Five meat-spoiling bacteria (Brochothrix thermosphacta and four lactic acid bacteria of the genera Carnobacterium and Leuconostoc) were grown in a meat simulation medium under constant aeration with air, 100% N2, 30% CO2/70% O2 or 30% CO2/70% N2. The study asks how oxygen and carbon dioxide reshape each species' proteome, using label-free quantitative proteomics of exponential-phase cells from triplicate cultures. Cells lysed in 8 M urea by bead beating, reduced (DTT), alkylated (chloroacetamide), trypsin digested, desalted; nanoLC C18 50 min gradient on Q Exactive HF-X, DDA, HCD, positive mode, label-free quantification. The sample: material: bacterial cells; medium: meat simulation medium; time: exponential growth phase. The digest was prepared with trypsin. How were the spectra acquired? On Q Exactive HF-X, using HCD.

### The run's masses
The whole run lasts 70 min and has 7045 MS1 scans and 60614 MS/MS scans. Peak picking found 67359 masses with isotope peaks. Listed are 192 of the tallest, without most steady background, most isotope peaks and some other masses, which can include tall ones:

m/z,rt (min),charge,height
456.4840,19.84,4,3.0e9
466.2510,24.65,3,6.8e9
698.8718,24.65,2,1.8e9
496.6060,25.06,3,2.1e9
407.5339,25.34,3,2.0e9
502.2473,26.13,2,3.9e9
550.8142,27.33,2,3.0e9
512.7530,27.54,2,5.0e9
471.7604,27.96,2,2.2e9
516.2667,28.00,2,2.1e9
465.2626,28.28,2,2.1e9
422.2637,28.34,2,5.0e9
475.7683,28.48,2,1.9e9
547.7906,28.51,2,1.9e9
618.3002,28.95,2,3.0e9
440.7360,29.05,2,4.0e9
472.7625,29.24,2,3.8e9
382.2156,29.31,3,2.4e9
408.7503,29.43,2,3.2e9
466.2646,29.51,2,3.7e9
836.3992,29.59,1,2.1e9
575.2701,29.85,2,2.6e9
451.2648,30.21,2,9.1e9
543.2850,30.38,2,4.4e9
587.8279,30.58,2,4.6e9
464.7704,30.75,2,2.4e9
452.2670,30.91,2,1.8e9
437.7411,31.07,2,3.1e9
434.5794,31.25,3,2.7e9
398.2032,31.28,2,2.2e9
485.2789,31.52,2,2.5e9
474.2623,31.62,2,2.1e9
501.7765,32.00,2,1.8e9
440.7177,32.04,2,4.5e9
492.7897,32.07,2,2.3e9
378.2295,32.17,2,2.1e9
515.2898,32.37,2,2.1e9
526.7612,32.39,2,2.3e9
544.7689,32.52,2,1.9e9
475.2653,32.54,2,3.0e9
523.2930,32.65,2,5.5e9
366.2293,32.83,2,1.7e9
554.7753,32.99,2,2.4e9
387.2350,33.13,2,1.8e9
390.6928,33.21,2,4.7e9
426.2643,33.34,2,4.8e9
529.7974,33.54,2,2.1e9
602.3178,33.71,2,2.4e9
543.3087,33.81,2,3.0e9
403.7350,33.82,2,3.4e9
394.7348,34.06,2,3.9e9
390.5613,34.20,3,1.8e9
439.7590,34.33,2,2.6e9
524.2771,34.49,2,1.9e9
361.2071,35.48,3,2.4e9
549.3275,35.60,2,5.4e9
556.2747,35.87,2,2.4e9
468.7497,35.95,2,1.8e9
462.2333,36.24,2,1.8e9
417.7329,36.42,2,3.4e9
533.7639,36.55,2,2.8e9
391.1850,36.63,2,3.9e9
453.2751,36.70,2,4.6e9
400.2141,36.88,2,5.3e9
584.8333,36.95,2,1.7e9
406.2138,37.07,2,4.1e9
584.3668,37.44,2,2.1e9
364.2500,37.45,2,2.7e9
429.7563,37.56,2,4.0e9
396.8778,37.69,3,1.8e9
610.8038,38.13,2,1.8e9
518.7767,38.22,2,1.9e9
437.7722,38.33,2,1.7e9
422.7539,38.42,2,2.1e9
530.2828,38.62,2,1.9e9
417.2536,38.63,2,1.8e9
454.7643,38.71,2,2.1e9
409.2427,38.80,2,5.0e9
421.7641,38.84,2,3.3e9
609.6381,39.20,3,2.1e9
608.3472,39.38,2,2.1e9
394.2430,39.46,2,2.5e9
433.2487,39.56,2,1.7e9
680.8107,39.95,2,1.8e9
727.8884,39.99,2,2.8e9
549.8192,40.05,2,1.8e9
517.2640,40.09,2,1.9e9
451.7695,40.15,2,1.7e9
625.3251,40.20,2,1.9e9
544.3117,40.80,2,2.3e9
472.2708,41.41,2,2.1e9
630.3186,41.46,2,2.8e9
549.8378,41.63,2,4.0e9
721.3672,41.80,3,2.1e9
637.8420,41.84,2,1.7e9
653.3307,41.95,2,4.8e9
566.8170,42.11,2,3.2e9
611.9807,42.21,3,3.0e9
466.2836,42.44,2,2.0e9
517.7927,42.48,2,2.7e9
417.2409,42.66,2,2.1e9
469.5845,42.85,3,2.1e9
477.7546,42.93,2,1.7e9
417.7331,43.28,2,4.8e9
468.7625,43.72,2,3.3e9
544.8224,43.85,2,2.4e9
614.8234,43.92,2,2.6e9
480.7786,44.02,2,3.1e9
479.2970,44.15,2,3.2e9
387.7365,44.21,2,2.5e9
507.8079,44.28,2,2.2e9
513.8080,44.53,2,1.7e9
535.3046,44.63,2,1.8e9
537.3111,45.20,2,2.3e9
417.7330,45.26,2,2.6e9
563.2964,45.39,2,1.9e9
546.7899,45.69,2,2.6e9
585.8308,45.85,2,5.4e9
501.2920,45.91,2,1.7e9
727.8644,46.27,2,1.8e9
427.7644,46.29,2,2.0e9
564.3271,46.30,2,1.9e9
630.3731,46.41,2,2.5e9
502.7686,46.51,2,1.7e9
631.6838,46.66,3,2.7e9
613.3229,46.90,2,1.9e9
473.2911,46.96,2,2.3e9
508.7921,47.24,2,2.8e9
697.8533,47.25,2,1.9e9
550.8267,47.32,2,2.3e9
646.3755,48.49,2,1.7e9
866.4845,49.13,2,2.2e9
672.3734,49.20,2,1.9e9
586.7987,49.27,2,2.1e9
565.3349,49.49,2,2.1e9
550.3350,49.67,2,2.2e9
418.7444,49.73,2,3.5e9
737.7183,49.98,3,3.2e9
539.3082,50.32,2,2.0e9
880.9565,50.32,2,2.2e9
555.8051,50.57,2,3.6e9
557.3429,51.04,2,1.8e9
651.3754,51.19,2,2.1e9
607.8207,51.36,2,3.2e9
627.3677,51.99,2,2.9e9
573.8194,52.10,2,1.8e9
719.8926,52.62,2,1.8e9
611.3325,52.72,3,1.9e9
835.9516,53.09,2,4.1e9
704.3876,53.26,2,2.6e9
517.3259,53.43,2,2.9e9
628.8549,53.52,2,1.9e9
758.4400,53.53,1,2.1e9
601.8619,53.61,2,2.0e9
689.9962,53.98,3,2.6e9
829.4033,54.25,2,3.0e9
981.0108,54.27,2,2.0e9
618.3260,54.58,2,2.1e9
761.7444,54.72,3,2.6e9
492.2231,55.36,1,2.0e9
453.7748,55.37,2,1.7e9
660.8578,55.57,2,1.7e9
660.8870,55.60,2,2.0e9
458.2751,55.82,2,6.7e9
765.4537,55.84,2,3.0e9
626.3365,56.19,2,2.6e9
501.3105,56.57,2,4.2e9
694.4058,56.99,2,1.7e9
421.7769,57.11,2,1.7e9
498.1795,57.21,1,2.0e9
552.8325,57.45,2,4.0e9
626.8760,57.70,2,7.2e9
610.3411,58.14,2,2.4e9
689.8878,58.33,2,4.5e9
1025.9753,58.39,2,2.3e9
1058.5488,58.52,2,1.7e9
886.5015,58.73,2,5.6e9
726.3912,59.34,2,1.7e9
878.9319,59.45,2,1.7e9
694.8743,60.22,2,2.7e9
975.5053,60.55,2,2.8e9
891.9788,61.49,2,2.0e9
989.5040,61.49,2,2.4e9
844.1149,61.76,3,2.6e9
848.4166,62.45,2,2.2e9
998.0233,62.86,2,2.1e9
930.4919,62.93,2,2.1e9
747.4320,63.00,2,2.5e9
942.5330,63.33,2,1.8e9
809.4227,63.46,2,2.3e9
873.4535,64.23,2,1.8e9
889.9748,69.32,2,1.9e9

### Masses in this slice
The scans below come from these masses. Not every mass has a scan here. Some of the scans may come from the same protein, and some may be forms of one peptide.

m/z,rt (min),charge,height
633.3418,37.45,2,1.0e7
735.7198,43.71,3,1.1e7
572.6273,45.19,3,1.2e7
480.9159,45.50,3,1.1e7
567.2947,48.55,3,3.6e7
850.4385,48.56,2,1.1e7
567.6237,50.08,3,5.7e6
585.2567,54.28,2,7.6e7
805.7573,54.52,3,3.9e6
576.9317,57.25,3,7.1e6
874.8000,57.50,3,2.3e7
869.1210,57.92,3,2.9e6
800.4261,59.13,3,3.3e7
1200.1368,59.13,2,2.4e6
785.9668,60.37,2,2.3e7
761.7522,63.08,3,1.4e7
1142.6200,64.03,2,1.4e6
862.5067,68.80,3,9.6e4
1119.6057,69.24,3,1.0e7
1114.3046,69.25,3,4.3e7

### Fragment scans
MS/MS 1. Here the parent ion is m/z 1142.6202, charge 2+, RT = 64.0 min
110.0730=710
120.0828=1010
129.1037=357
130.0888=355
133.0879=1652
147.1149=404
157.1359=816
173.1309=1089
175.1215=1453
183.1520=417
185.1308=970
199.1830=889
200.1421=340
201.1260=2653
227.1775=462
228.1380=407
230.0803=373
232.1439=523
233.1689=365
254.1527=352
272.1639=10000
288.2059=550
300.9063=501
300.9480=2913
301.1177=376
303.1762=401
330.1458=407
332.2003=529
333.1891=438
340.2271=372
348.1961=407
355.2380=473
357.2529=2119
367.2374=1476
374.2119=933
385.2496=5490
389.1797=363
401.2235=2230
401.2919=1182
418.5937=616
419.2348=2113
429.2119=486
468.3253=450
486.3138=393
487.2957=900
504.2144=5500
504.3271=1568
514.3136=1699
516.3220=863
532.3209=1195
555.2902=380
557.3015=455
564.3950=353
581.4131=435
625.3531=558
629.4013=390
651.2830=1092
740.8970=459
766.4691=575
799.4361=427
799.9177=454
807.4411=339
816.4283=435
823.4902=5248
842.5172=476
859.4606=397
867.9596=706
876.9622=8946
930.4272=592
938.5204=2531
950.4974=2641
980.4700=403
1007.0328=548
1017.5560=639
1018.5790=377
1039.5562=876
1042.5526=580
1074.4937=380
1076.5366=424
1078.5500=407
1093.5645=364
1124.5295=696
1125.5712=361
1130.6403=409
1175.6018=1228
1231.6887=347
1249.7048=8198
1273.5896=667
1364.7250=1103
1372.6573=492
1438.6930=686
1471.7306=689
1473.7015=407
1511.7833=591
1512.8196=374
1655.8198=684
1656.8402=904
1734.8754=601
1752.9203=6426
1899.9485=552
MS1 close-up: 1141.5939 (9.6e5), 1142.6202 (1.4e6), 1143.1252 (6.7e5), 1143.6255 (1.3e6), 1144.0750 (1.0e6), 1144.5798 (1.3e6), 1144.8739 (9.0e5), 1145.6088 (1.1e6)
Interpreted peaks: 175.1215 -> y1 +R, 288.2059 -> y2 +I, 401.2919 -> y3 +I, 516.3220 -> y4 +D, 629.4013 -> y5 +L, 766.4691 -> y6 +H, 823.4902 -> y7 +G, 938.5204 -> y8 +N[Deamidated], 1039.5562 -> y9 +T, 1249.7048 -> y11 +PL, 625.3531 -> y11++, 1364.7250 -> y12 +D, 1511.7833 -> y13 +F, 799.9177 -> y14++ +S, 1752.9203 -> y16 +PG, 876.9622 -> y16++, 1899.9485 -> y17 +F, 950.4974 -> y17++, 1007.0328 -> y18++ +L, 1042.5526 -> y19++ +A, 201.1260 -> b2 +SI, 272.1639 -> b3 +A, 385.2496 -> b4 +L, 532.3209 -> b5 +F, 1655.8198 -> b16, 1231.6887 -> y11-H2O, 1734.8754 -> y16-H2O, 867.9596 -> y16-H2O++, 254.1527 -> b3-H2O, 367.2374 -> b4-H2O, 514.3136 -> b5-H2O, 173.1309 -> a2, 357.2529 -> a4, 504.3271 -> a5, 157.1359 -> internal IA-CO, 185.1308 -> internal IA, 199.1830 -> internal II-CO, 227.1775 -> internal II, 332.2003 -> internal ALF, 504.2144 -> internal PGSFD, 110.0730 -> imm(H), 120.0828 -> imm(F)
Peptide call: SIALFPGSFDPLTN[Deamidated]GHLDIIR (prob. 99%)

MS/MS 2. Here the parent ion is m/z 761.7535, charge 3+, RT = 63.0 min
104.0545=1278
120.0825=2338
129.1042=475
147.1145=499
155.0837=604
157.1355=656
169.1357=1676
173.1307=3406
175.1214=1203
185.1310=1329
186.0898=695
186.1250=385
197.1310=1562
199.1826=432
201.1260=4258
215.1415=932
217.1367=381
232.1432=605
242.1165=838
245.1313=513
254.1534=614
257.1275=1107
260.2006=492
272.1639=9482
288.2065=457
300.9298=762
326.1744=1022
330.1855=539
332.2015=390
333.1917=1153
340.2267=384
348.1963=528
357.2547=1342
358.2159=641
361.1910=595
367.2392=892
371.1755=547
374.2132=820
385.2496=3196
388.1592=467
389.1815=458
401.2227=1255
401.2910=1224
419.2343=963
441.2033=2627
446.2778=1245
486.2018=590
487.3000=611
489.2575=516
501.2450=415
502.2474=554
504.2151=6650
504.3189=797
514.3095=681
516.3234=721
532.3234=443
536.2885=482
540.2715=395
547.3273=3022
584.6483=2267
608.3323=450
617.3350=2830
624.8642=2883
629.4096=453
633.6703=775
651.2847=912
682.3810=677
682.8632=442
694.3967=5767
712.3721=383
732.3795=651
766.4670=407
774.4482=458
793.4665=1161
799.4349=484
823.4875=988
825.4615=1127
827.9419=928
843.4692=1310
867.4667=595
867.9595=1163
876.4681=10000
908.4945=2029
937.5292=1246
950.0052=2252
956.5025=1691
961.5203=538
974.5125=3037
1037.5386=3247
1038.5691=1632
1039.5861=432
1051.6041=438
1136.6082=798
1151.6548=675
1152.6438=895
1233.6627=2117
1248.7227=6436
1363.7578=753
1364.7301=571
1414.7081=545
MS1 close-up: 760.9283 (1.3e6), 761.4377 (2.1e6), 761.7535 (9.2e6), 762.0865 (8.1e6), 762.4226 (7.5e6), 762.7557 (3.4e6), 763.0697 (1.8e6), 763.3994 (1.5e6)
Relative to scan 1, the neutral mass is about 0.99 Da lighter. Shared peaks include scan 1's b5, y1, y2, y3, y4, y5, y6 and y7. Shifted by that mass, divided by the ion's charge: that scan's y8 to 937.5292, y11 to 1248.7227, y11++ to 624.8642, y12 to 1363.7578, y14++ to 799.4349.
Interpreted peaks: 175.1214 -> y1 +R, 288.2065 -> y2 +I, 401.2910 -> y3 +I, 516.3234 -> y4 +D, 629.4096 -> y5 +L, 766.4670 -> y6 +H, 823.4875 -> y7 +G, 937.5292 -> y8 +N, 1248.7227 -> y11 +PLT, 624.8642 -> y11++, 1363.7578 -> y12 +D, 682.3810 -> y12++, 799.4349 -> y14++ +SF, 827.9419 -> y15++ +G, 876.4681 -> y16++ +P, 950.0052 -> y17++ +F, 201.1260 -> b2 +SI, 272.1639 -> b3 +A, 385.2496 -> b4 +L, 532.3234 -> b5 +F, 867.4667 -> y16-H2O++, 867.9595 -> y16-NH3++, 254.1534 -> b3-H2O, 367.2392 -> b4-H2O, 514.3095 -> b5-H2O, 173.1307 -> a2, 357.2547 -> a4, 155.0837 -> internal PG, 157.1355 -> internal IA-CO, 185.1310 -> internal IA, 197.1310 -> internal LT-H2O, 215.1415 -> internal LT, 217.1367 -> internal FP-CO, 242.1165 -> internal PGS, 245.1313 -> internal FP, 326.1744 -> internal DPL, 332.2015 -> internal ALF, 358.2159 -> internal LFP, 504.2151 -> internal PGSFD, 120.0825 -> imm(F)
Peptide call: SIALFPGSFDPLTNGHLDIIR (prob. 99%)

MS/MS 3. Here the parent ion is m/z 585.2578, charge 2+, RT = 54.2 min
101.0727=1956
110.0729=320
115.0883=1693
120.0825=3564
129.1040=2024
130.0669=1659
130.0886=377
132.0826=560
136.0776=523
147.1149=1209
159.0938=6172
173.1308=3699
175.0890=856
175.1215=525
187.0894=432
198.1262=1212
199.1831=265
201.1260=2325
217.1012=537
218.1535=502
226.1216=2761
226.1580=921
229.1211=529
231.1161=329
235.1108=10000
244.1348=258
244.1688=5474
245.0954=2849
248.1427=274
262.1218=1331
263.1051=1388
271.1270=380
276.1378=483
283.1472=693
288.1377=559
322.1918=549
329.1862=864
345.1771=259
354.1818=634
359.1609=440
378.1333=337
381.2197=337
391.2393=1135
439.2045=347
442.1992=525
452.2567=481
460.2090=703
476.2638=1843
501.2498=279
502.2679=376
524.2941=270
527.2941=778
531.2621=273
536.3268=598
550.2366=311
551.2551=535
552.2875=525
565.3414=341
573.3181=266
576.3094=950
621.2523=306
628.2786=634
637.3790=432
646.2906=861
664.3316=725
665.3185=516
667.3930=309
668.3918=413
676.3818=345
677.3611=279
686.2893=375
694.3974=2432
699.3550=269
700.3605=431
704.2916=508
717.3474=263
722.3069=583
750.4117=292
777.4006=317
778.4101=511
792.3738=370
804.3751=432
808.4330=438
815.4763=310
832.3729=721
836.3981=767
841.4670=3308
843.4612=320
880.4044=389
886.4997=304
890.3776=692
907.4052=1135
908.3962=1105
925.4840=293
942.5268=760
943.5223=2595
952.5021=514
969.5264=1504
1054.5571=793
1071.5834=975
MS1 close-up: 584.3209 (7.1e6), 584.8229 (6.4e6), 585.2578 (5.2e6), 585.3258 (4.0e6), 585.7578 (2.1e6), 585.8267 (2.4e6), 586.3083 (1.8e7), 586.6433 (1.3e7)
Interpreted peaks: 262.1218 -> y2 +WG, 792.3738 -> y6, 907.4052 -> y7 +D, 263.1051 -> b2 +DF, 378.1333 -> b3 +D, 621.2523 -> b5 +DK, 722.3069 -> b6 +T, 908.3962 -> b7 +W, 245.0954 -> b2-H2O, 704.2916 -> b6-H2O, 890.3776 -> b7-H2O, 235.1108 -> a2, 359.1609 -> internal DDK, 460.2090 -> internal DDKT, 531.2621 -> internal DKTW, 120.0825 -> imm(F), 159.0938 -> imm(W)
Peptide call: DFDDKTWWG (prob. 98%)
Likely co-fragmented peptide: SLQFGTTIFR (2+, m/z 585.33): 175.1215 -> y1, 201.1260 -> b2, 322.1918 -> y2, 329.1862 -> b3, 536.3268 -> y4, 694.3974 -> y6, 841.4670 -> y7, 969.5264 -> y8

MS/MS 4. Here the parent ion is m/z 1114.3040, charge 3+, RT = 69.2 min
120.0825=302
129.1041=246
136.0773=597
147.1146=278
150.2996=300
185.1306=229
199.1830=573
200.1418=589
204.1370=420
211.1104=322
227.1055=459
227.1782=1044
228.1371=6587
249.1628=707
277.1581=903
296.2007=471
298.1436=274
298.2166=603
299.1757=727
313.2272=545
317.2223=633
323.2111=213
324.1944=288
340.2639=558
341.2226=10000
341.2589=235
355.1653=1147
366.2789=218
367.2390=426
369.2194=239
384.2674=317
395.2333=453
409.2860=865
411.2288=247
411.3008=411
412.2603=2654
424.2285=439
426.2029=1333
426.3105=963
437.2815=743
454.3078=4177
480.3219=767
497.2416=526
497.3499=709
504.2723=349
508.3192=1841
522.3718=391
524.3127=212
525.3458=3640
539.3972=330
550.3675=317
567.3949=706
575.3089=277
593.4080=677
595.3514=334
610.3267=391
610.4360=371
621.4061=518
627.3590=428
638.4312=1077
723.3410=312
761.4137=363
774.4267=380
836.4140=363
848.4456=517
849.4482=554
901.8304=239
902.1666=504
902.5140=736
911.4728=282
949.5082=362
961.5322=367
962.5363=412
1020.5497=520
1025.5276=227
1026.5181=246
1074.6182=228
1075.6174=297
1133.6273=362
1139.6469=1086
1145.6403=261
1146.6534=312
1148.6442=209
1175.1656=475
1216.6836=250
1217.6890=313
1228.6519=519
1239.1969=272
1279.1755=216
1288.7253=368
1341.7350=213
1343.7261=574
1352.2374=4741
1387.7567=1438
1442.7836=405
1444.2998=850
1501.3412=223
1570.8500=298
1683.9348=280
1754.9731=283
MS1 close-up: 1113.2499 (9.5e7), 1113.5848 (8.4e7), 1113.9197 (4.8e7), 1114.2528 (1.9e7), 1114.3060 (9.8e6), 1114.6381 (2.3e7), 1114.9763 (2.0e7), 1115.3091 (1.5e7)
Interpreted peaks: 147.1146 -> y1 +K, 204.1370 -> y2 +G, 317.2223 -> y3 +L, 627.3590 -> y5 +FY, 774.4267 -> y6 +F, 902.5140 -> y7 +K, 1228.6519 -> y10 +NPD, 1341.7350 -> y11 +L, 1442.7836 -> y12 +T, 1570.8500 -> y13 +Q, 1683.9348 -> y14 +L, 1754.9731 -> y15 +A, 1139.6469 -> y20++, 1175.1656 -> y21++ +A, 1239.1969 -> y22++ +Q, 1352.2374 -> y24++ +PE, 1387.7567 -> y25++ +A, 1444.2998 -> y26++ +L, 228.1371 -> b2 +IN, 341.2226 -> b3 +L, 454.3078 -> b4 +I, 567.3949 -> b5 +L, 638.4312 -> b6 +A, 129.1041 -> y1-H2O, 610.3267 -> y5-NH3, 211.1104 -> b2-NH3, 323.2111 -> b3-H2O, 324.1944 -> b3-NH3, 437.2815 -> b4-NH3, 550.3675 -> b5-NH3, 621.4061 -> b6-NH3, 1343.7261 -> b13-NH3, 200.1418 -> a2, 313.2272 -> a3, 426.3105 -> a4, 539.3972 -> a5, 610.4360 -> a6, 185.1306 -> internal LA, 199.1830 -> internal LI-CO, 227.1055 -> internal PE, 227.1782 -> internal LI, 249.1628 -> internal YL-CO, 277.1581 -> internal YL, 298.1436 -> internal APE, 298.2166 -> internal ILA, 340.2639 -> internal LIL, 355.1653 -> internal PEQ, 411.2288 -> internal LAPE, 411.3008 -> internal LILA, 424.2285 -> internal FYL, 426.2029 -> internal APEQ, 524.3127 -> internal PAELL, 595.3514 -> internal PAELLA, 120.0825 -> imm(F), 136.0773 -> imm(Y)
Peptide call: INLILAPEQAPAELLALQTLNPDKFFYLGK (prob. 98%)

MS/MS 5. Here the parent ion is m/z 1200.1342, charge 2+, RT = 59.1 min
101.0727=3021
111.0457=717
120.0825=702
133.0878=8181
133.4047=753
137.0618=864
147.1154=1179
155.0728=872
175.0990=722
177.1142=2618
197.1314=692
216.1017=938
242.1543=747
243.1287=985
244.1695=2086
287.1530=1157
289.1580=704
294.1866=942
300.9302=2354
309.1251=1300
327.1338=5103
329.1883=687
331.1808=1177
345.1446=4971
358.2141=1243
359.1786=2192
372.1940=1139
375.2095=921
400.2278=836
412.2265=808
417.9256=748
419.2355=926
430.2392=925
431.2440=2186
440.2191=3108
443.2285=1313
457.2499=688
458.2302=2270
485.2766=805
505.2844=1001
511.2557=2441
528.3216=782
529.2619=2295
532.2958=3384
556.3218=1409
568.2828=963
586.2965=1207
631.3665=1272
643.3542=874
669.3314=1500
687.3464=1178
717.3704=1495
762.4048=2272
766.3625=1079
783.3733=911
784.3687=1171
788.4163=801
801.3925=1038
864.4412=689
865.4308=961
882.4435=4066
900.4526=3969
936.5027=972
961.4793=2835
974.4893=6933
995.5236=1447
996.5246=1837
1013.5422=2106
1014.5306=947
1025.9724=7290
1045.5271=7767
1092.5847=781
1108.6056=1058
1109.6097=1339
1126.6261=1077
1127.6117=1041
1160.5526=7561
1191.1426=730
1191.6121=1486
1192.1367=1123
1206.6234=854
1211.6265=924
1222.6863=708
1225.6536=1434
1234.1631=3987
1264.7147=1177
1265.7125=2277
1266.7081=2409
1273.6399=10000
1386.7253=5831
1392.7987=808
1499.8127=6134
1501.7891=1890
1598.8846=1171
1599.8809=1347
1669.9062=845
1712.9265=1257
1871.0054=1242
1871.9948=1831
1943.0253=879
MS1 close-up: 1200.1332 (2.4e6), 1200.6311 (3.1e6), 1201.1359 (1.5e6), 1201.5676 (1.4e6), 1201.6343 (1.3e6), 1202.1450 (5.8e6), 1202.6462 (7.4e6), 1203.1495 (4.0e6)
Interpreted peaks: 147.1154 -> y1 +K, 294.1866 -> y2 +F, 431.2440 -> y3 +H, 532.2958 -> y4 +T, 631.3665 -> y5 +V, 762.4048 -> y6 +M, 974.4893 -> y8 +PD, 1045.5271 -> y9 +A, 1160.5526 -> y10 +D, 1273.6399 -> y11 +I, 1386.7253 -> y12 +I, 1499.8127 -> y13 +L, 1598.8846 -> y14 +V, 1712.9265 -> y15 +N, 1871.0054 -> y17 +GT, 345.1446 -> b3 +ESQ, 458.2302 -> b4 +L, 586.2965 -> b6 +AG, 687.3464 -> b7 +T, 801.3925 -> b8 +N, 900.4526 -> b9 +V, 1013.5422 -> b10 +L, 1126.6261 -> b11 +I, 327.1338 -> b3-H2O, 440.2191 -> b4-H2O, 511.2557 -> b5-H2O, 568.2828 -> b6-H2O, 669.3314 -> b7-H2O, 783.3733 -> b8-H2O, 882.4435 -> b9-H2O, 995.5236 -> b10-H2O, 1108.6056 -> b11-H2O, 1109.6097 -> b11-NH3, 1222.6863 -> b12-NH3, 1191.6121 -> precursor-NH3++, 216.1017 -> internal SQ, 242.1543 -> internal QL, 329.1883 -> internal SQL, 372.1940 -> internal GTNV, 101.0727 -> imm(Q), 120.0825 -> imm(F), 1599.8809 -> y14 13C, 1871.9948 -> y17 13C
Peptide call: ESQLAGTNVLIIDAPDMVTHFK (prob. 99%)

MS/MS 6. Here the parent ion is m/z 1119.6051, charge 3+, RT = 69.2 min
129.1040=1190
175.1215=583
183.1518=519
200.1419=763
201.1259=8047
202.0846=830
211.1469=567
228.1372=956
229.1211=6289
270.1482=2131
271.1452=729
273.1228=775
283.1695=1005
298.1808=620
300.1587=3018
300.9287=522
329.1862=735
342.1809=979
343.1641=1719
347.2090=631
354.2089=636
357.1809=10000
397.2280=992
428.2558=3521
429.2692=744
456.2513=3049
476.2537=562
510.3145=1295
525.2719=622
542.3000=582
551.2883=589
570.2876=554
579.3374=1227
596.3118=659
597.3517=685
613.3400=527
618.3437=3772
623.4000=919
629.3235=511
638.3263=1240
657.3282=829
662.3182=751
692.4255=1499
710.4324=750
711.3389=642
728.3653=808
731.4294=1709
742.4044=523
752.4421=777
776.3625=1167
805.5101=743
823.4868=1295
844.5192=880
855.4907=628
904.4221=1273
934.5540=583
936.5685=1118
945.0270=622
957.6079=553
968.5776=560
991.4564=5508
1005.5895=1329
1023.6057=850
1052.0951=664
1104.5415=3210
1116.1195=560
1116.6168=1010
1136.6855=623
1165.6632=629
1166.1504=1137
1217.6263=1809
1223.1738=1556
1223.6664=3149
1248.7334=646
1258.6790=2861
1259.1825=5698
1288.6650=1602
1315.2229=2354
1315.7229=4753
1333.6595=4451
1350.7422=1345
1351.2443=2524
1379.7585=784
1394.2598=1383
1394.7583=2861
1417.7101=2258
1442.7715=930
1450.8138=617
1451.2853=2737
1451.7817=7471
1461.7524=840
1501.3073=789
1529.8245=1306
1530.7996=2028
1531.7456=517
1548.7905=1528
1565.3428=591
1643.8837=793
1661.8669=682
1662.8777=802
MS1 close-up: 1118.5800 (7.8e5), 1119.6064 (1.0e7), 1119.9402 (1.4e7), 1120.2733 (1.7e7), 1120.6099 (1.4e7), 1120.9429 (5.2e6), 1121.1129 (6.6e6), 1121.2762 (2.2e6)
Interpreted peaks: 551.2883 -> y5, 638.3263 -> y6 +S, 1333.6595 -> y12, 1461.7524 -> y13 +K, 1548.7905 -> y14 +S, 1661.8669 -> y15 +L, 1116.1195 -> y20++, 1165.6632 -> y21++ +V, 1223.1738 -> y22++ +D, 1258.6790 -> y23++ +A, 1315.2229 -> y24++ +L, 1350.7422 -> y25++ +A, 1394.2598 -> y26++ +S, 1451.2853 -> y27++ +N, 229.1211 -> b2 +DI, 300.1587 -> b3 +A, 357.1809 -> b4 +G, 456.2513 -> b5 +V, 570.2876 -> b6 +N, 657.3282 -> b7 +S, 728.3653 -> b8 +A, 129.1040 -> y1-H2O, 1531.7456 -> y14-NH3, 1442.7715 -> y27-NH3++, 711.3389 -> b8-NH3, 1052.0951 -> b21-H2O++, 1116.6168 -> b22-H2O++, 1351.2443 -> b26-H2O++, 1394.7583 -> b27-H2O++, 201.1259 -> a2, 329.1862 -> a4, 428.2558 -> a5, 542.3000 -> a6, 228.1372 -> internal AGV, 271.1452 -> internal GVN, 273.1228 -> internal NSA, 342.1809 -> internal AGVN, 1223.6664 -> y22++ 13C, 1259.1825 -> y23++ 13C, 1315.7229 -> y24++ 13C, 1451.7817 -> y27++ 13C, 1662.8777 -> y15 13C
Peptide call: DIAGVNSALADVETILLLSKPENQNISSSMVK (prob. 90%)

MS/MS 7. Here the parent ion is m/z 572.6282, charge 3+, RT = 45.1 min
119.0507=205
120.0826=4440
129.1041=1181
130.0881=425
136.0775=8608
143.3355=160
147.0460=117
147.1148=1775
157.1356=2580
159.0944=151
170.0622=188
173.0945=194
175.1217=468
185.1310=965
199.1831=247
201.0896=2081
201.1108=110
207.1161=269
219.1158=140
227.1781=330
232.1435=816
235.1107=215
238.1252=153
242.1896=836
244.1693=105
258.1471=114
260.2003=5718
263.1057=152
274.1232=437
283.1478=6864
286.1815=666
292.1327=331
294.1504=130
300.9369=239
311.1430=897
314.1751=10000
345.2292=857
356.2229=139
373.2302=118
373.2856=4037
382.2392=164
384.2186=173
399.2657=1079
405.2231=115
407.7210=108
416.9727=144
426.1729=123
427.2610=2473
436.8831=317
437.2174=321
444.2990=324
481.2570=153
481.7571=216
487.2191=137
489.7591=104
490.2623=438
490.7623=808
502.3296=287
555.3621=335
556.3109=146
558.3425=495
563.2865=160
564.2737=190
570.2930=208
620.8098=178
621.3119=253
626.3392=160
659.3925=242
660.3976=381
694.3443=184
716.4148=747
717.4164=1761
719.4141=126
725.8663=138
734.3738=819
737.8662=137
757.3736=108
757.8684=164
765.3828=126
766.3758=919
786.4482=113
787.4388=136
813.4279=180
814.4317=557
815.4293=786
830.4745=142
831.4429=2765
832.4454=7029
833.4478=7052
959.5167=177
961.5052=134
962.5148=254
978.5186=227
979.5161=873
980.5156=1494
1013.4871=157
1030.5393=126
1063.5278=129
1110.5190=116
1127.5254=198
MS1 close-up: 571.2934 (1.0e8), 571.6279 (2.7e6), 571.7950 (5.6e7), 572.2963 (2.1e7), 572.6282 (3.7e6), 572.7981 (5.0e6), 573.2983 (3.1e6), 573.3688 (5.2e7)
Interpreted peaks: 147.1148 -> y1 +K, 294.1504 -> y2 +M[Oxidation], 1013.4871 -> y8, 1127.5254 -> y9 +N, 564.2737 -> y9++, 620.8098 -> y10++ +L, 694.3443 -> y11++ +F, 737.8662 -> y12++ +S, 766.3758 -> y13++ +G, 185.1310 -> b2 +AL, 129.1041 -> y1-H2O, 130.0881 -> y1-NH3, 1063.5278 -> y9-CH4SO, 1110.5190 -> y9-NH3, 734.3738 -> y13-CH4SO++, 757.3736 -> y13-H2O++, 757.8684 -> y13-NH3++, 157.1356 -> a2, 120.0826 -> imm(F), 621.3119 -> y10++ 13C
Peptide call: ALGSFLNSDKFNQM[Oxidation]K (prob. 90%)

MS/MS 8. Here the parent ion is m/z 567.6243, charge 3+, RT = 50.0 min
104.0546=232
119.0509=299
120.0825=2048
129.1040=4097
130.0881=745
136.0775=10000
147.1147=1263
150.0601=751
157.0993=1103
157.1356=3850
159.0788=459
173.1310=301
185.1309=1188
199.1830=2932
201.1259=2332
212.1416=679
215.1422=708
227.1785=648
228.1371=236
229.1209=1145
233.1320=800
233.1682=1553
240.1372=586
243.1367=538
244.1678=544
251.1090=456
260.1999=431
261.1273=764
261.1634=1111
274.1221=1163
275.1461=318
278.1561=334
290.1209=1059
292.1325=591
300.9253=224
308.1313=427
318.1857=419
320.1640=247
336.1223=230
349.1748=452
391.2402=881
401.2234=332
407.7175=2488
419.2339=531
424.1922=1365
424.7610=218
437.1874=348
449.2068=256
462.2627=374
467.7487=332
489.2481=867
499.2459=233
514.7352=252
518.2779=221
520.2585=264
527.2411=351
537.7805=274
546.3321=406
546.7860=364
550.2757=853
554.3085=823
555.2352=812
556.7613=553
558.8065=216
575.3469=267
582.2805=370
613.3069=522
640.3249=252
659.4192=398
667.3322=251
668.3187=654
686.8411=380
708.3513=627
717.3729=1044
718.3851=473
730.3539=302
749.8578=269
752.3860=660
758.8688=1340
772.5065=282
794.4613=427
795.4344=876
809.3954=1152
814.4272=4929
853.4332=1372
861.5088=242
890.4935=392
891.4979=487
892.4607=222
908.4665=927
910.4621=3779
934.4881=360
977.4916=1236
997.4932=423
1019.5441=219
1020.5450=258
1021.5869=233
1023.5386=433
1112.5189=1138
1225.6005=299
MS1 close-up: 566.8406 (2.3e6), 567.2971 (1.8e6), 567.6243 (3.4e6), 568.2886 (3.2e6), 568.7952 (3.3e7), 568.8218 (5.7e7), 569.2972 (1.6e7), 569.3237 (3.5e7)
Against scan 7, the neutral mass is about 15.01 Da lighter. The peaks in common include that scan's b2 and y1. Moved by the same mass, divided by the ion's charge: scan 7's y9 to 1112.5189, y9++ to 556.7613, y10++ to 613.3069, y11++ to 686.8411, y12++ to 730.3539.
Interpreted peaks: 147.1147 -> y1 +K, 278.1561 -> y2 +M, 520.2585 -> y4 +NQ, 667.3322 -> y5 +F, 795.4344 -> y6 +K, 910.4621 -> y7 +D, 997.4932 -> y8 +S, 499.2459 -> y8++, 1112.5189 -> y9 +N[Deamidated], 556.7613 -> y9++, 1225.6005 -> y10 +L, 613.3069 -> y10++, 686.8411 -> y11++ +F, 730.3539 -> y12++ +S, 758.8688 -> y13++ +G, 185.1309 -> b2 +AL, 129.1040 -> y1-H2O, 130.0881 -> y1-NH3, 261.1273 -> y2-NH3, 892.4607 -> y7-H2O, 749.8578 -> y13-H2O++, 157.1356 -> a2, 274.1221 -> internal GSF-H2O, 292.1325 -> internal GSF, 518.2779 -> internal KFNQ, 104.0546 -> imm(M), 120.0825 -> imm(F)
Peptide call: ALGSFLN[Deamidated]SDKFNQMK (prob. 99%)

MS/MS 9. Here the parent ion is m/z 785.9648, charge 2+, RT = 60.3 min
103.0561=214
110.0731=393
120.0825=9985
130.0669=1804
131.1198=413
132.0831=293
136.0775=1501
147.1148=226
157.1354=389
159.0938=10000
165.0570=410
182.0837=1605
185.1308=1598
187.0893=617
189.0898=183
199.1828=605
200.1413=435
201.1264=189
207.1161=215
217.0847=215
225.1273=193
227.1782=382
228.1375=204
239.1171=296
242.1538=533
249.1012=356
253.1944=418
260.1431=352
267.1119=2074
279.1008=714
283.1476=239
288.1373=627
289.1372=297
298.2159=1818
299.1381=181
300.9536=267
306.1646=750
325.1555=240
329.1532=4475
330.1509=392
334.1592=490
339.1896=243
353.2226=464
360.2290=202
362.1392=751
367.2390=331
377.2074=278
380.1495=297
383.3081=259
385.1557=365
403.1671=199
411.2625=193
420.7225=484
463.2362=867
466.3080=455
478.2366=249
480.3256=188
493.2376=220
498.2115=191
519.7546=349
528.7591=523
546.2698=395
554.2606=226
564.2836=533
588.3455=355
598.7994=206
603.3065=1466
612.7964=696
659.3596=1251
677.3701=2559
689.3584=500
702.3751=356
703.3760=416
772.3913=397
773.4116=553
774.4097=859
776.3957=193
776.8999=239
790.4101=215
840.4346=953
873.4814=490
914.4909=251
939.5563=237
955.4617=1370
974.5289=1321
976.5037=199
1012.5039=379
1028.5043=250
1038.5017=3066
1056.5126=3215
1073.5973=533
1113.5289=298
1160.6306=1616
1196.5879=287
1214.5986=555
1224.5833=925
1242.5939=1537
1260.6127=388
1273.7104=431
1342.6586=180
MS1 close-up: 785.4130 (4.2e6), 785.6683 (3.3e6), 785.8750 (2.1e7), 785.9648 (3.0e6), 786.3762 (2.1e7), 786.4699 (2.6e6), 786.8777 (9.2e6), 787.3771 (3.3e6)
Interpreted peaks: 147.1148 -> y1 +K, 360.2290 -> y3 +NV, 588.3455 -> y5 +LD, 703.3760 -> y6 +D, 774.4097 -> y7 +A, 873.4814 -> y8 +V, 974.5289 -> y9 +T, 1073.5973 -> y10 +V, 1160.6306 -> y11 +S, 1273.7104 -> y12 +I, 185.1308 -> b2 +IA, 298.2159 -> b3 +L, 480.3256 -> b5-H2O, 157.1354 -> a2
Peptide call: IALISVTVADLDNVK (prob. 90%)
Likely co-fragmented peptide: HEPVTIYDTWFY (2+, m/z 785.87): 182.0837 -> y1, 267.1119 -> b2, 329.1532 -> y2, 463.2362 -> b4, 564.2836 -> b5, 677.3701 -> b6, 840.4346 -> b7, 955.4617 -> b8, 1056.5126 -> b9, 1242.5939 -> b10

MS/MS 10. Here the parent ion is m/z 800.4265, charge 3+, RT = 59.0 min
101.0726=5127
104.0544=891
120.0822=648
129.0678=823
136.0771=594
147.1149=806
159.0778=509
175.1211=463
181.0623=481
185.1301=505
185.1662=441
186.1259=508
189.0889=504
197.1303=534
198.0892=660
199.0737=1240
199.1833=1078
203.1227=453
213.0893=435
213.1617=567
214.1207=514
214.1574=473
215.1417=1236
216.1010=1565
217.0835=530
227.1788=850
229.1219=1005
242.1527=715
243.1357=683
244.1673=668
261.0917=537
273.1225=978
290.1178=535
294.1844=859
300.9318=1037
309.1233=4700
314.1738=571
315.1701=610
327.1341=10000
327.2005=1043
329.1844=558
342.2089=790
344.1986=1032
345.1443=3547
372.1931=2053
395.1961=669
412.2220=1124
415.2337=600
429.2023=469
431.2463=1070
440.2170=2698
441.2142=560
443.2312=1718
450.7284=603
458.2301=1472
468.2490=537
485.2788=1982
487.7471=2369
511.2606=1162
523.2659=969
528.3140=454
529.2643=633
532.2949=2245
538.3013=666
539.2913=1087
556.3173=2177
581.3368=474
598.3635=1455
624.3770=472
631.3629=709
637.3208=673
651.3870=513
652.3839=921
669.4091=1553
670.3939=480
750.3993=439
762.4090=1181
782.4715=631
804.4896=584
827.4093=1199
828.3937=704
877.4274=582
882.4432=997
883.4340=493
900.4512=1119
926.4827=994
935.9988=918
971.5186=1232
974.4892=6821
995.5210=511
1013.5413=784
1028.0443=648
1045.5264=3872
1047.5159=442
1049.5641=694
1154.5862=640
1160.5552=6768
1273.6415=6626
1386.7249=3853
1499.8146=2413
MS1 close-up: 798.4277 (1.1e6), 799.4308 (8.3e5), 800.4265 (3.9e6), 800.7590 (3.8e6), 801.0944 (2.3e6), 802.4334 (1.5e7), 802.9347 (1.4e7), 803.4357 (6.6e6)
The same neutral mass as scan 5, in a different charge state and at about the same time. The peaks in common include that scan's y5, y6, y8, y9, y10, y11, y12 and y13.
Interpreted peaks: 147.1149 -> y1 +K, 294.1844 -> y2 +F, 431.2463 -> y3 +H, 532.2949 -> y4 +T, 631.3629 -> y5 +V, 762.4090 -> y6 +M, 877.4274 -> y7 +D, 974.4892 -> y8 +P, 487.7471 -> y8++, 1045.5264 -> y9 +A, 523.2659 -> y9++, 1160.5552 -> y10 +D, 1273.6415 -> y11 +I, 637.3208 -> y11++, 1386.7249 -> y12 +I, 1499.8146 -> y13 +L, 750.3993 -> y13++, 935.9988 -> y17++, 971.5186 -> y18++ +A, 217.0835 -> b2 +ES, 345.1443 -> b3 +Q, 458.2301 -> b4 +L, 529.2643 -> b5 +A, 900.4512 -> b9, 1013.5413 -> b10 +L, 199.0737 -> b2-H2O, 327.1341 -> b3-H2O, 440.2170 -> b4-H2O, 511.2606 -> b5-H2O, 882.4432 -> b9-H2O, 883.4340 -> b9-NH3, 995.5210 -> b10-H2O, 189.0889 -> a2, 129.0678 -> internal AG, 159.0778 -> internal GT, 185.1301 -> internal LA, 185.1662 -> internal VL-CO, 186.1259 -> internal NV-CO, 198.0892 -> internal SQ-H2O, 199.1833 -> internal LI-CO, 213.0893 -> internal PD, 213.1617 -> internal VL, 214.1207 -> internal NV, 214.1574 -> internal QL-CO, 216.1010 -> internal SQ, 227.1788 -> internal LI, 229.1219 -> internal ID, 242.1527 -> internal QL, 273.1225 -> internal GTN, 315.1701 -> internal TNV, 329.1844 -> internal SQL, 342.2089 -> internal IID, 372.1931 -> internal GTNV, 101.0726 -> imm(Q), 104.0544 -> imm(M), 120.0822 -> imm(F)
Peptide call: ESQLAGTNVLIIDAPDMVTHFK (prob. 99%)

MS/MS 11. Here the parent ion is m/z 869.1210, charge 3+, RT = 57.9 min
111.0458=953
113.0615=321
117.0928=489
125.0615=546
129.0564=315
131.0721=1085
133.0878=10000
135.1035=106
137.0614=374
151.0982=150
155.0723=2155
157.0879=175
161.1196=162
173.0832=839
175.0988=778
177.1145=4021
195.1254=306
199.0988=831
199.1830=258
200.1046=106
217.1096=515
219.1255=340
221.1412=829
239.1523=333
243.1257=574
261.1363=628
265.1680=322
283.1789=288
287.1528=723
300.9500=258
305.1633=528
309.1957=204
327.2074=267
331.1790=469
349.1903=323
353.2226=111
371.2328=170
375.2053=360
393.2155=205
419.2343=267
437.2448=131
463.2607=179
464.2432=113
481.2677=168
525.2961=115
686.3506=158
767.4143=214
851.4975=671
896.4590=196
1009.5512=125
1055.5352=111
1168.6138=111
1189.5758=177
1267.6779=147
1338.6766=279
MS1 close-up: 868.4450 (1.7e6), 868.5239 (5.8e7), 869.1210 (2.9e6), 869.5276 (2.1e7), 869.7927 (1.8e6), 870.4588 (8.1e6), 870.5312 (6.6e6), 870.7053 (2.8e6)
Interpreted peaks: no ion series assigned
Peptide call: no confident match

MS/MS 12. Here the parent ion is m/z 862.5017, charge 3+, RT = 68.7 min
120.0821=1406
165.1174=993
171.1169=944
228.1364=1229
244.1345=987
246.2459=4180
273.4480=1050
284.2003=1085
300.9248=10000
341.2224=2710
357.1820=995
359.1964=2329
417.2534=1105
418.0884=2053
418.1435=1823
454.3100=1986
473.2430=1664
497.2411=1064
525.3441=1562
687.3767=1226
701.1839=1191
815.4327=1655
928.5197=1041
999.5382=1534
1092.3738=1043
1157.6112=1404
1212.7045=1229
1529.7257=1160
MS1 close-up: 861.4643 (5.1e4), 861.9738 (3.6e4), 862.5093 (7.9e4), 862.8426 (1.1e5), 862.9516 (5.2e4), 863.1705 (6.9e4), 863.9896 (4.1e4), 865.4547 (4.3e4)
Compared with scan 4, this peptide measures about 755.41 Da lighter. Shared peaks include scan 4's b2, b3 and b4. Moved by the same mass: scan 4's y10 to 473.2430 (y4 here), y12 to 687.3767 (y6 here), y13 to 815.4327 (y7 here), y14 to 928.5197 (y8 here).
Interpreted peaks: 359.1964 -> y3 +PDK, 473.2430 -> y4 +N, 687.3767 -> y6 +TL, 815.4327 -> y7 +Q, 928.5197 -> y8 +L, 228.1364 -> b2 +IN, 341.2224 -> b3 +L, 454.3100 -> b4 +I, 244.1345 -> y2-H2O
Peptide call: INLILAPEQAPAELLALQTLNPDK (prob. 90%)

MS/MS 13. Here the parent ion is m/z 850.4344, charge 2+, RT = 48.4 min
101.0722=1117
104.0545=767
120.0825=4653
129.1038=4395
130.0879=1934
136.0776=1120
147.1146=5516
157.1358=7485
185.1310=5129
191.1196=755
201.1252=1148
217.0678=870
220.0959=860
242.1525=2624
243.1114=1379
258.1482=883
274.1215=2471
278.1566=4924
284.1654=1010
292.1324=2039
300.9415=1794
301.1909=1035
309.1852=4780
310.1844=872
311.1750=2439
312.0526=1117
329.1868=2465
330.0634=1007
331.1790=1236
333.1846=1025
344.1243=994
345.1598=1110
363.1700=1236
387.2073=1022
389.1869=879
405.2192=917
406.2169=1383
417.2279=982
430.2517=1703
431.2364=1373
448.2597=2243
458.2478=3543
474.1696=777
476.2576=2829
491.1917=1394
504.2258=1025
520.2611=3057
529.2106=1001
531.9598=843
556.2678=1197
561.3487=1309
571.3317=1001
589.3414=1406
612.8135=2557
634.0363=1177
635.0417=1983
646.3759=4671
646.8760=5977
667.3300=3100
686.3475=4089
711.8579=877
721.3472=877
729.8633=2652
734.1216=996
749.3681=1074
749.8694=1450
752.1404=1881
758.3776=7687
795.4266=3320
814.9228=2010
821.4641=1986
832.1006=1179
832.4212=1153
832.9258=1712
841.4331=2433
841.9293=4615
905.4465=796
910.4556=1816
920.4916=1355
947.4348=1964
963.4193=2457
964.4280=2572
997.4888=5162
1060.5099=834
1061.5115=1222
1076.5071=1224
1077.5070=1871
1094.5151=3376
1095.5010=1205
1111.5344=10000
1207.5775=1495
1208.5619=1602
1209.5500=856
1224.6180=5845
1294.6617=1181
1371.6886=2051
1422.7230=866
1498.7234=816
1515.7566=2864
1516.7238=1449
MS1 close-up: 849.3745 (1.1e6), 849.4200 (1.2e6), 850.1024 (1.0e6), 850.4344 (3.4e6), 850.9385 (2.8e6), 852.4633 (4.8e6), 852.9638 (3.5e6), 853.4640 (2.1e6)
Against scan 8, this peptide measures about 1.00 Da lighter. The peaks in common include scan 8's b2, y1, y2, y4, y5, y6, y7 and y8. Moved by the same mass, divided by the ion's charge: that scan's y9 to 1111.5344, y9++ to 556.2678, y10 to 1224.6180, y10++ to 612.8135, y11++ to 686.3475.
Interpreted peaks: 147.1146 -> y1 +K, 278.1566 -> y2 +M, 406.2169 -> y3 +Q, 520.2611 -> y4 +N, 667.3300 -> y5 +F, 795.4266 -> y6 +K, 910.4556 -> y7 +D, 997.4888 -> y8 +S, 1111.5344 -> y9 +N, 556.2678 -> y9++, 1224.6180 -> y10 +L, 612.8135 -> y10++, 1371.6886 -> y11 +F, 686.3475 -> y11++, 729.8633 -> y12++ +S, 1515.7566 -> y13 +G, 758.3776 -> y13++, 814.9228 -> y14++ +L, 185.1310 -> b2 +AL, 242.1525 -> b3 +G, 329.1868 -> b4 +S, 476.2576 -> b5 +F, 589.3414 -> b6 +L, 905.4465 -> b9 +NSD, 1294.6617 -> b12 +KFN, 1422.7230 -> b13 +Q, 711.8579 -> b13++, 129.1038 -> y1-H2O, 130.0879 -> y1-NH3, 389.1869 -> y3-NH3, 1094.5151 -> y9-NH3, 721.3472 -> y12-NH3++, 1498.7234 -> y13-NH3, 749.3681 -> y13-H2O++, 749.8694 -> y13-NH3++, 311.1750 -> b4-H2O, 458.2478 -> b5-H2O, 571.3317 -> b6-H2O, 157.1358 -> a2, 301.1909 -> a4, 448.2597 -> a5, 561.3487 -> a6, 841.4331 -> precursor-H2O++, 841.9293 -> precursor-NH3++, 243.1114 -> internal NQ, 258.1482 -> internal LGS, 274.1215 -> internal GSF-H2O, 292.1324 -> internal GSF, 405.2192 -> internal LGSF, 101.0722 -> imm(Q), 104.0545 -> imm(M), 120.0825 -> imm(F)
Peptide call: ALGSFLNSDKFNQMK (prob. 90%)

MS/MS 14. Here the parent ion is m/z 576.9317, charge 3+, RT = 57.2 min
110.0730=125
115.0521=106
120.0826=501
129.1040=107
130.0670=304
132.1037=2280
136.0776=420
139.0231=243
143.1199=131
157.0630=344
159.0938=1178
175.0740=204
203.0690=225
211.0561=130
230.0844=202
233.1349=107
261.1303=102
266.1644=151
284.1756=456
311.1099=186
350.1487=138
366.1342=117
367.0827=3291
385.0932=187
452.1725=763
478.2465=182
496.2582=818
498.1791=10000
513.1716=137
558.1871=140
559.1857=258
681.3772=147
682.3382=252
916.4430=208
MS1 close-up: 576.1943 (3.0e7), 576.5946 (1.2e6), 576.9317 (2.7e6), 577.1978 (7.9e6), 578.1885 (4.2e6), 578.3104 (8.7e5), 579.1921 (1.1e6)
Interpreted peaks: 284.1756 -> y2 +HK, 496.2582 -> y4 +PD, 682.3382 -> y5 +W, 916.4430 -> y7 +SF, 203.0690 -> b2 +SD, 366.1342 -> b3 +Y, 513.1716 -> b4 +M[Oxidation], 129.1040 -> y1-H2O, 266.1644 -> y2-H2O, 478.2465 -> y4-H2O, 175.0740 -> a2, 110.0730 -> imm(H), 120.0826 -> imm(F), 136.0776 -> imm(Y), 159.0938 -> imm(W)
Peptide call: SDYM[Oxidation]LWSFWPDHK selected as M+1 (prob. 95%)

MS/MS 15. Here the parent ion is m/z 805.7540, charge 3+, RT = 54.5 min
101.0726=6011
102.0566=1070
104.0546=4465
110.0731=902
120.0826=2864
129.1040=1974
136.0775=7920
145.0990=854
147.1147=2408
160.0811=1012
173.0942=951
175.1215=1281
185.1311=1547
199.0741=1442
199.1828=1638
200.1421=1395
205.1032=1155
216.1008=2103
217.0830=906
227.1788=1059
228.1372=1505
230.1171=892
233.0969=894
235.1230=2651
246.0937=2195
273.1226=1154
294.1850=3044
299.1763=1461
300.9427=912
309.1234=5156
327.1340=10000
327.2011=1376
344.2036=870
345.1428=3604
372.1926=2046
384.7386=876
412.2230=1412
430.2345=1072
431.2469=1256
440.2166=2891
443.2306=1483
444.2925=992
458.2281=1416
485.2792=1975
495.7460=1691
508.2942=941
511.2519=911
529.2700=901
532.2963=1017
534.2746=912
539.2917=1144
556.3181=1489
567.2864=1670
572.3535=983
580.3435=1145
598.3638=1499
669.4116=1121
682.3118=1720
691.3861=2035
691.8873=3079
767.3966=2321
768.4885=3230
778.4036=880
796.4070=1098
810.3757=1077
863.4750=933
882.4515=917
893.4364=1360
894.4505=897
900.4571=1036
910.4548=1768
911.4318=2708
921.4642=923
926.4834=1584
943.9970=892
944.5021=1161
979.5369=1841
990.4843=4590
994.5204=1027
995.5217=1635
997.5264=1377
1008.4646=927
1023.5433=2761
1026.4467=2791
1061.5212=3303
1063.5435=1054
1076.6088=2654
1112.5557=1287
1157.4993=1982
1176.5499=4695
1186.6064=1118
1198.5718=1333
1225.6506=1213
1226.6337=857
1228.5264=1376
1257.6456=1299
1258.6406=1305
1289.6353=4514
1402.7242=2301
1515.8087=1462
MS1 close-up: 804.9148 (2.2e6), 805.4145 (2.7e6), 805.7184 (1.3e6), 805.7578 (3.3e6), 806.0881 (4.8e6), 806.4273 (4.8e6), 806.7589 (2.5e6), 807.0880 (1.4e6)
Compared with scan 10, the neutral mass is about 15.98 Da heavier. The peaks in common include that scan's b3, b4, b5, b9, y1, y2, y3 and y4. Moved by the same mass, divided by the ion's charge: that scan's y6 to 778.4036, y8 to 990.4843, y8++ to 495.7460, y9 to 1061.5212, y10 to 1176.5499.
Interpreted peaks: 147.1147 -> y1 +K, 294.1850 -> y2 +F, 431.2469 -> y3 +H, 532.2963 -> y4 +T, 778.4036 -> y6 +M[Oxidation]V, 893.4364 -> y7 +D, 990.4843 -> y8 +P, 495.7460 -> y8++, 1061.5212 -> y9 +A, 1176.5499 -> y10 +D, 1289.6353 -> y11 +I, 1402.7242 -> y12 +I, 1515.8087 -> y13 +L, 943.9970 -> y17++, 217.0830 -> b2 +ES, 345.1428 -> b3 +Q, 458.2281 -> b4 +L, 529.2700 -> b5 +A, 900.4571 -> b9, 129.1040 -> y1-H2O, 926.4834 -> y8-CH4SO, 997.5264 -> y9-CH4SO, 1112.5557 -> y10-CH4SO, 199.0741 -> b2-H2O, 327.1340 -> b3-H2O, 440.2166 -> b4-H2O, 511.2519 -> b5-H2O, 882.4515 -> b9-H2O, 995.5217 -> b10-H2O, 102.0566 -> a1, 430.2345 -> a4, 230.1171 -> internal AGT, 273.1226 -> internal GTN, 372.1926 -> internal GTNV, 101.0726 -> imm(Q), 104.0546 -> imm(M), 110.0731 -> imm(H), 120.0826 -> imm(F), 944.5021 -> y17++ 13C
Peptide call: ESQLAGTNVLIIDAPDM[Oxidation]VTHFK (prob. 99%)

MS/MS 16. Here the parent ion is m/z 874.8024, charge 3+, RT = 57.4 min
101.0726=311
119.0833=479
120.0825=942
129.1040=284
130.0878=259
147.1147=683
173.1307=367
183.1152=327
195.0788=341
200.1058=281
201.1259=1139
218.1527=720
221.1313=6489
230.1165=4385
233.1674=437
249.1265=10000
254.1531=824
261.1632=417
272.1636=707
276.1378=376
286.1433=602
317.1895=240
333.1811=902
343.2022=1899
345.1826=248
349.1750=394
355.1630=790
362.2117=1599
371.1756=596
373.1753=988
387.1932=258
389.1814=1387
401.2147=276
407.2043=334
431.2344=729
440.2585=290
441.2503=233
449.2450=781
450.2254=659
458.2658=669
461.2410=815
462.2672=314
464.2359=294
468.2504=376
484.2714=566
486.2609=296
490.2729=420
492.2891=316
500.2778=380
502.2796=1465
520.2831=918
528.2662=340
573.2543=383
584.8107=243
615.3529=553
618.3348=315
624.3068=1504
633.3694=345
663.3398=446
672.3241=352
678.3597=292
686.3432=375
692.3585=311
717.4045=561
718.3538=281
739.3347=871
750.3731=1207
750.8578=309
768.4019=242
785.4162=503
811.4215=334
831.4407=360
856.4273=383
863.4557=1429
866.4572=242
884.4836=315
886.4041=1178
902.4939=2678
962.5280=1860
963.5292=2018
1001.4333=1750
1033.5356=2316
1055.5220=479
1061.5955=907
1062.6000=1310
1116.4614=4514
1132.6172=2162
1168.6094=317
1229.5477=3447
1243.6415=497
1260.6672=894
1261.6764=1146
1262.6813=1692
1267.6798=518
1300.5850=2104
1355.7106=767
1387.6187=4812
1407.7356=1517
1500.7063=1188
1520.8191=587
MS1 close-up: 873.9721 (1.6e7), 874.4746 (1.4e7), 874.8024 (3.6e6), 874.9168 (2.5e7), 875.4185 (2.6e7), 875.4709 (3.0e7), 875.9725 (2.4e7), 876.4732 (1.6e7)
Interpreted peaks: 147.1147 -> y1 +K, 718.3538 -> y7, 831.4407 -> y8 +L, 1355.7106 -> y13, 678.3597 -> y13++, 1061.5955 -> y20++, 856.4273 -> b7, 464.2359 -> b8++ +A, 1055.5220 -> b9 +Q, 528.2662 -> b9++, 1168.6094 -> b10 +L, 584.8107 -> b10++, 1267.6798 -> b11 +V, 129.1040 -> y1-H2O, 130.0878 -> y1-NH3, 101.0726 -> imm(Q)
Peptide call: DRNDELIAQLVPENAILAQNSNGK (prob. 90%)
Likely co-fragmented peptide: TFISALDDFDYQDAK (2+, m/z 874.92): 218.1527 -> y2, 249.1265 -> b2, 333.1811 -> y3, 362.2117 -> b3, 449.2450 -> b4, 461.2410 -> y4, 520.2831 -> b5, 624.3068 -> y5, 633.3694 -> b6, 739.3347 -> y6, 886.4041 -> y7, 1001.4333 -> y8, 1116.4614 -> y9, 1229.5477 -> y10, 1300.5850 -> y11, 1387.6187 -> y12, 1500.7063 -> y13

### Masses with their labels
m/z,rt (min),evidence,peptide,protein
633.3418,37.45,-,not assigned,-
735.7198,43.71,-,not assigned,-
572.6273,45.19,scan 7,ALGSFLNSDKFNQM[Oxidation]K,Uncharacterized protein (A0A9Q3XT82)
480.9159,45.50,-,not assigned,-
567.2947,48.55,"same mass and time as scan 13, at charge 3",ALGSFLNSDKFNQMK,Uncharacterized protein (A0A9Q3XT82)
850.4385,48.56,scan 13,ALGSFLNSDKFNQMK,Uncharacterized protein (A0A9Q3XT82)
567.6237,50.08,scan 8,ALGSFLN[Deamidated]SDKFNQMK,Uncharacterized protein (A0A9Q3XT82)
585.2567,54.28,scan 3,DFDDKTWWG,Uncharacterized protein (A0A9Q3XT82)
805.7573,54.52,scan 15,ESQLAGTNVLIIDAPDM[Oxidation]VTHFK,a variant or close relative of Uncharacterized protein (A0A9Q3XT82)
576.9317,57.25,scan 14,SDYM[Oxidation]LWSFWPDHK selected as M+1,Uncharacterized protein (A0A9Q3XT82)
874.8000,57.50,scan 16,DRNDELIAQLVPENAILAQNSNGK,Uncharacterized protein (A0A9Q3XT82)
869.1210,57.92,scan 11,not assigned,-
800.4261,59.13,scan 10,ESQLAGTNVLIIDAPDMVTHFK,a variant or close relative of Uncharacterized protein (A0A9Q3XT82)
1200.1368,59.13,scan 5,ESQLAGTNVLIIDAPDMVTHFK,a variant or close relative of Uncharacterized protein (A0A9Q3XT82)
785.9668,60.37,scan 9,IALISVTVADLDNVK,coaD
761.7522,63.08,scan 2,SIALFPGSFDPLTNGHLDIIR,coaD
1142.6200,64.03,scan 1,SIALFPGSFDPLTN[Deamidated]GHLDIIR,coaD
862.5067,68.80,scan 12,INLILAPEQAPAELLALQTLNPDK,Uncharacterized protein (A0A9Q3XT82)
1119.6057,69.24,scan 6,DIAGVNSALADVETILLLSKPENQNISSSMVK,coaD
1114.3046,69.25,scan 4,INLILAPEQAPAELLALQTLNPDKFFYLGK,Uncharacterized protein (A0A9Q3XT82)

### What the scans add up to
- Scans 1, 2, 6 and 9: 3 peptides of Phosphopantetheine adenylyltransferase (coaD, A0A9Q3XTX6). These scans cover residues 2-22, 51-65 and 100-131 of its 158 residues.
- Scans 3, 4, 5, 7, 8, 10, 12, 13, 14, 15 and 16: 7 peptides of Uncharacterized protein (C122C_0850, A0A9Q3XT82) or of its close relatives.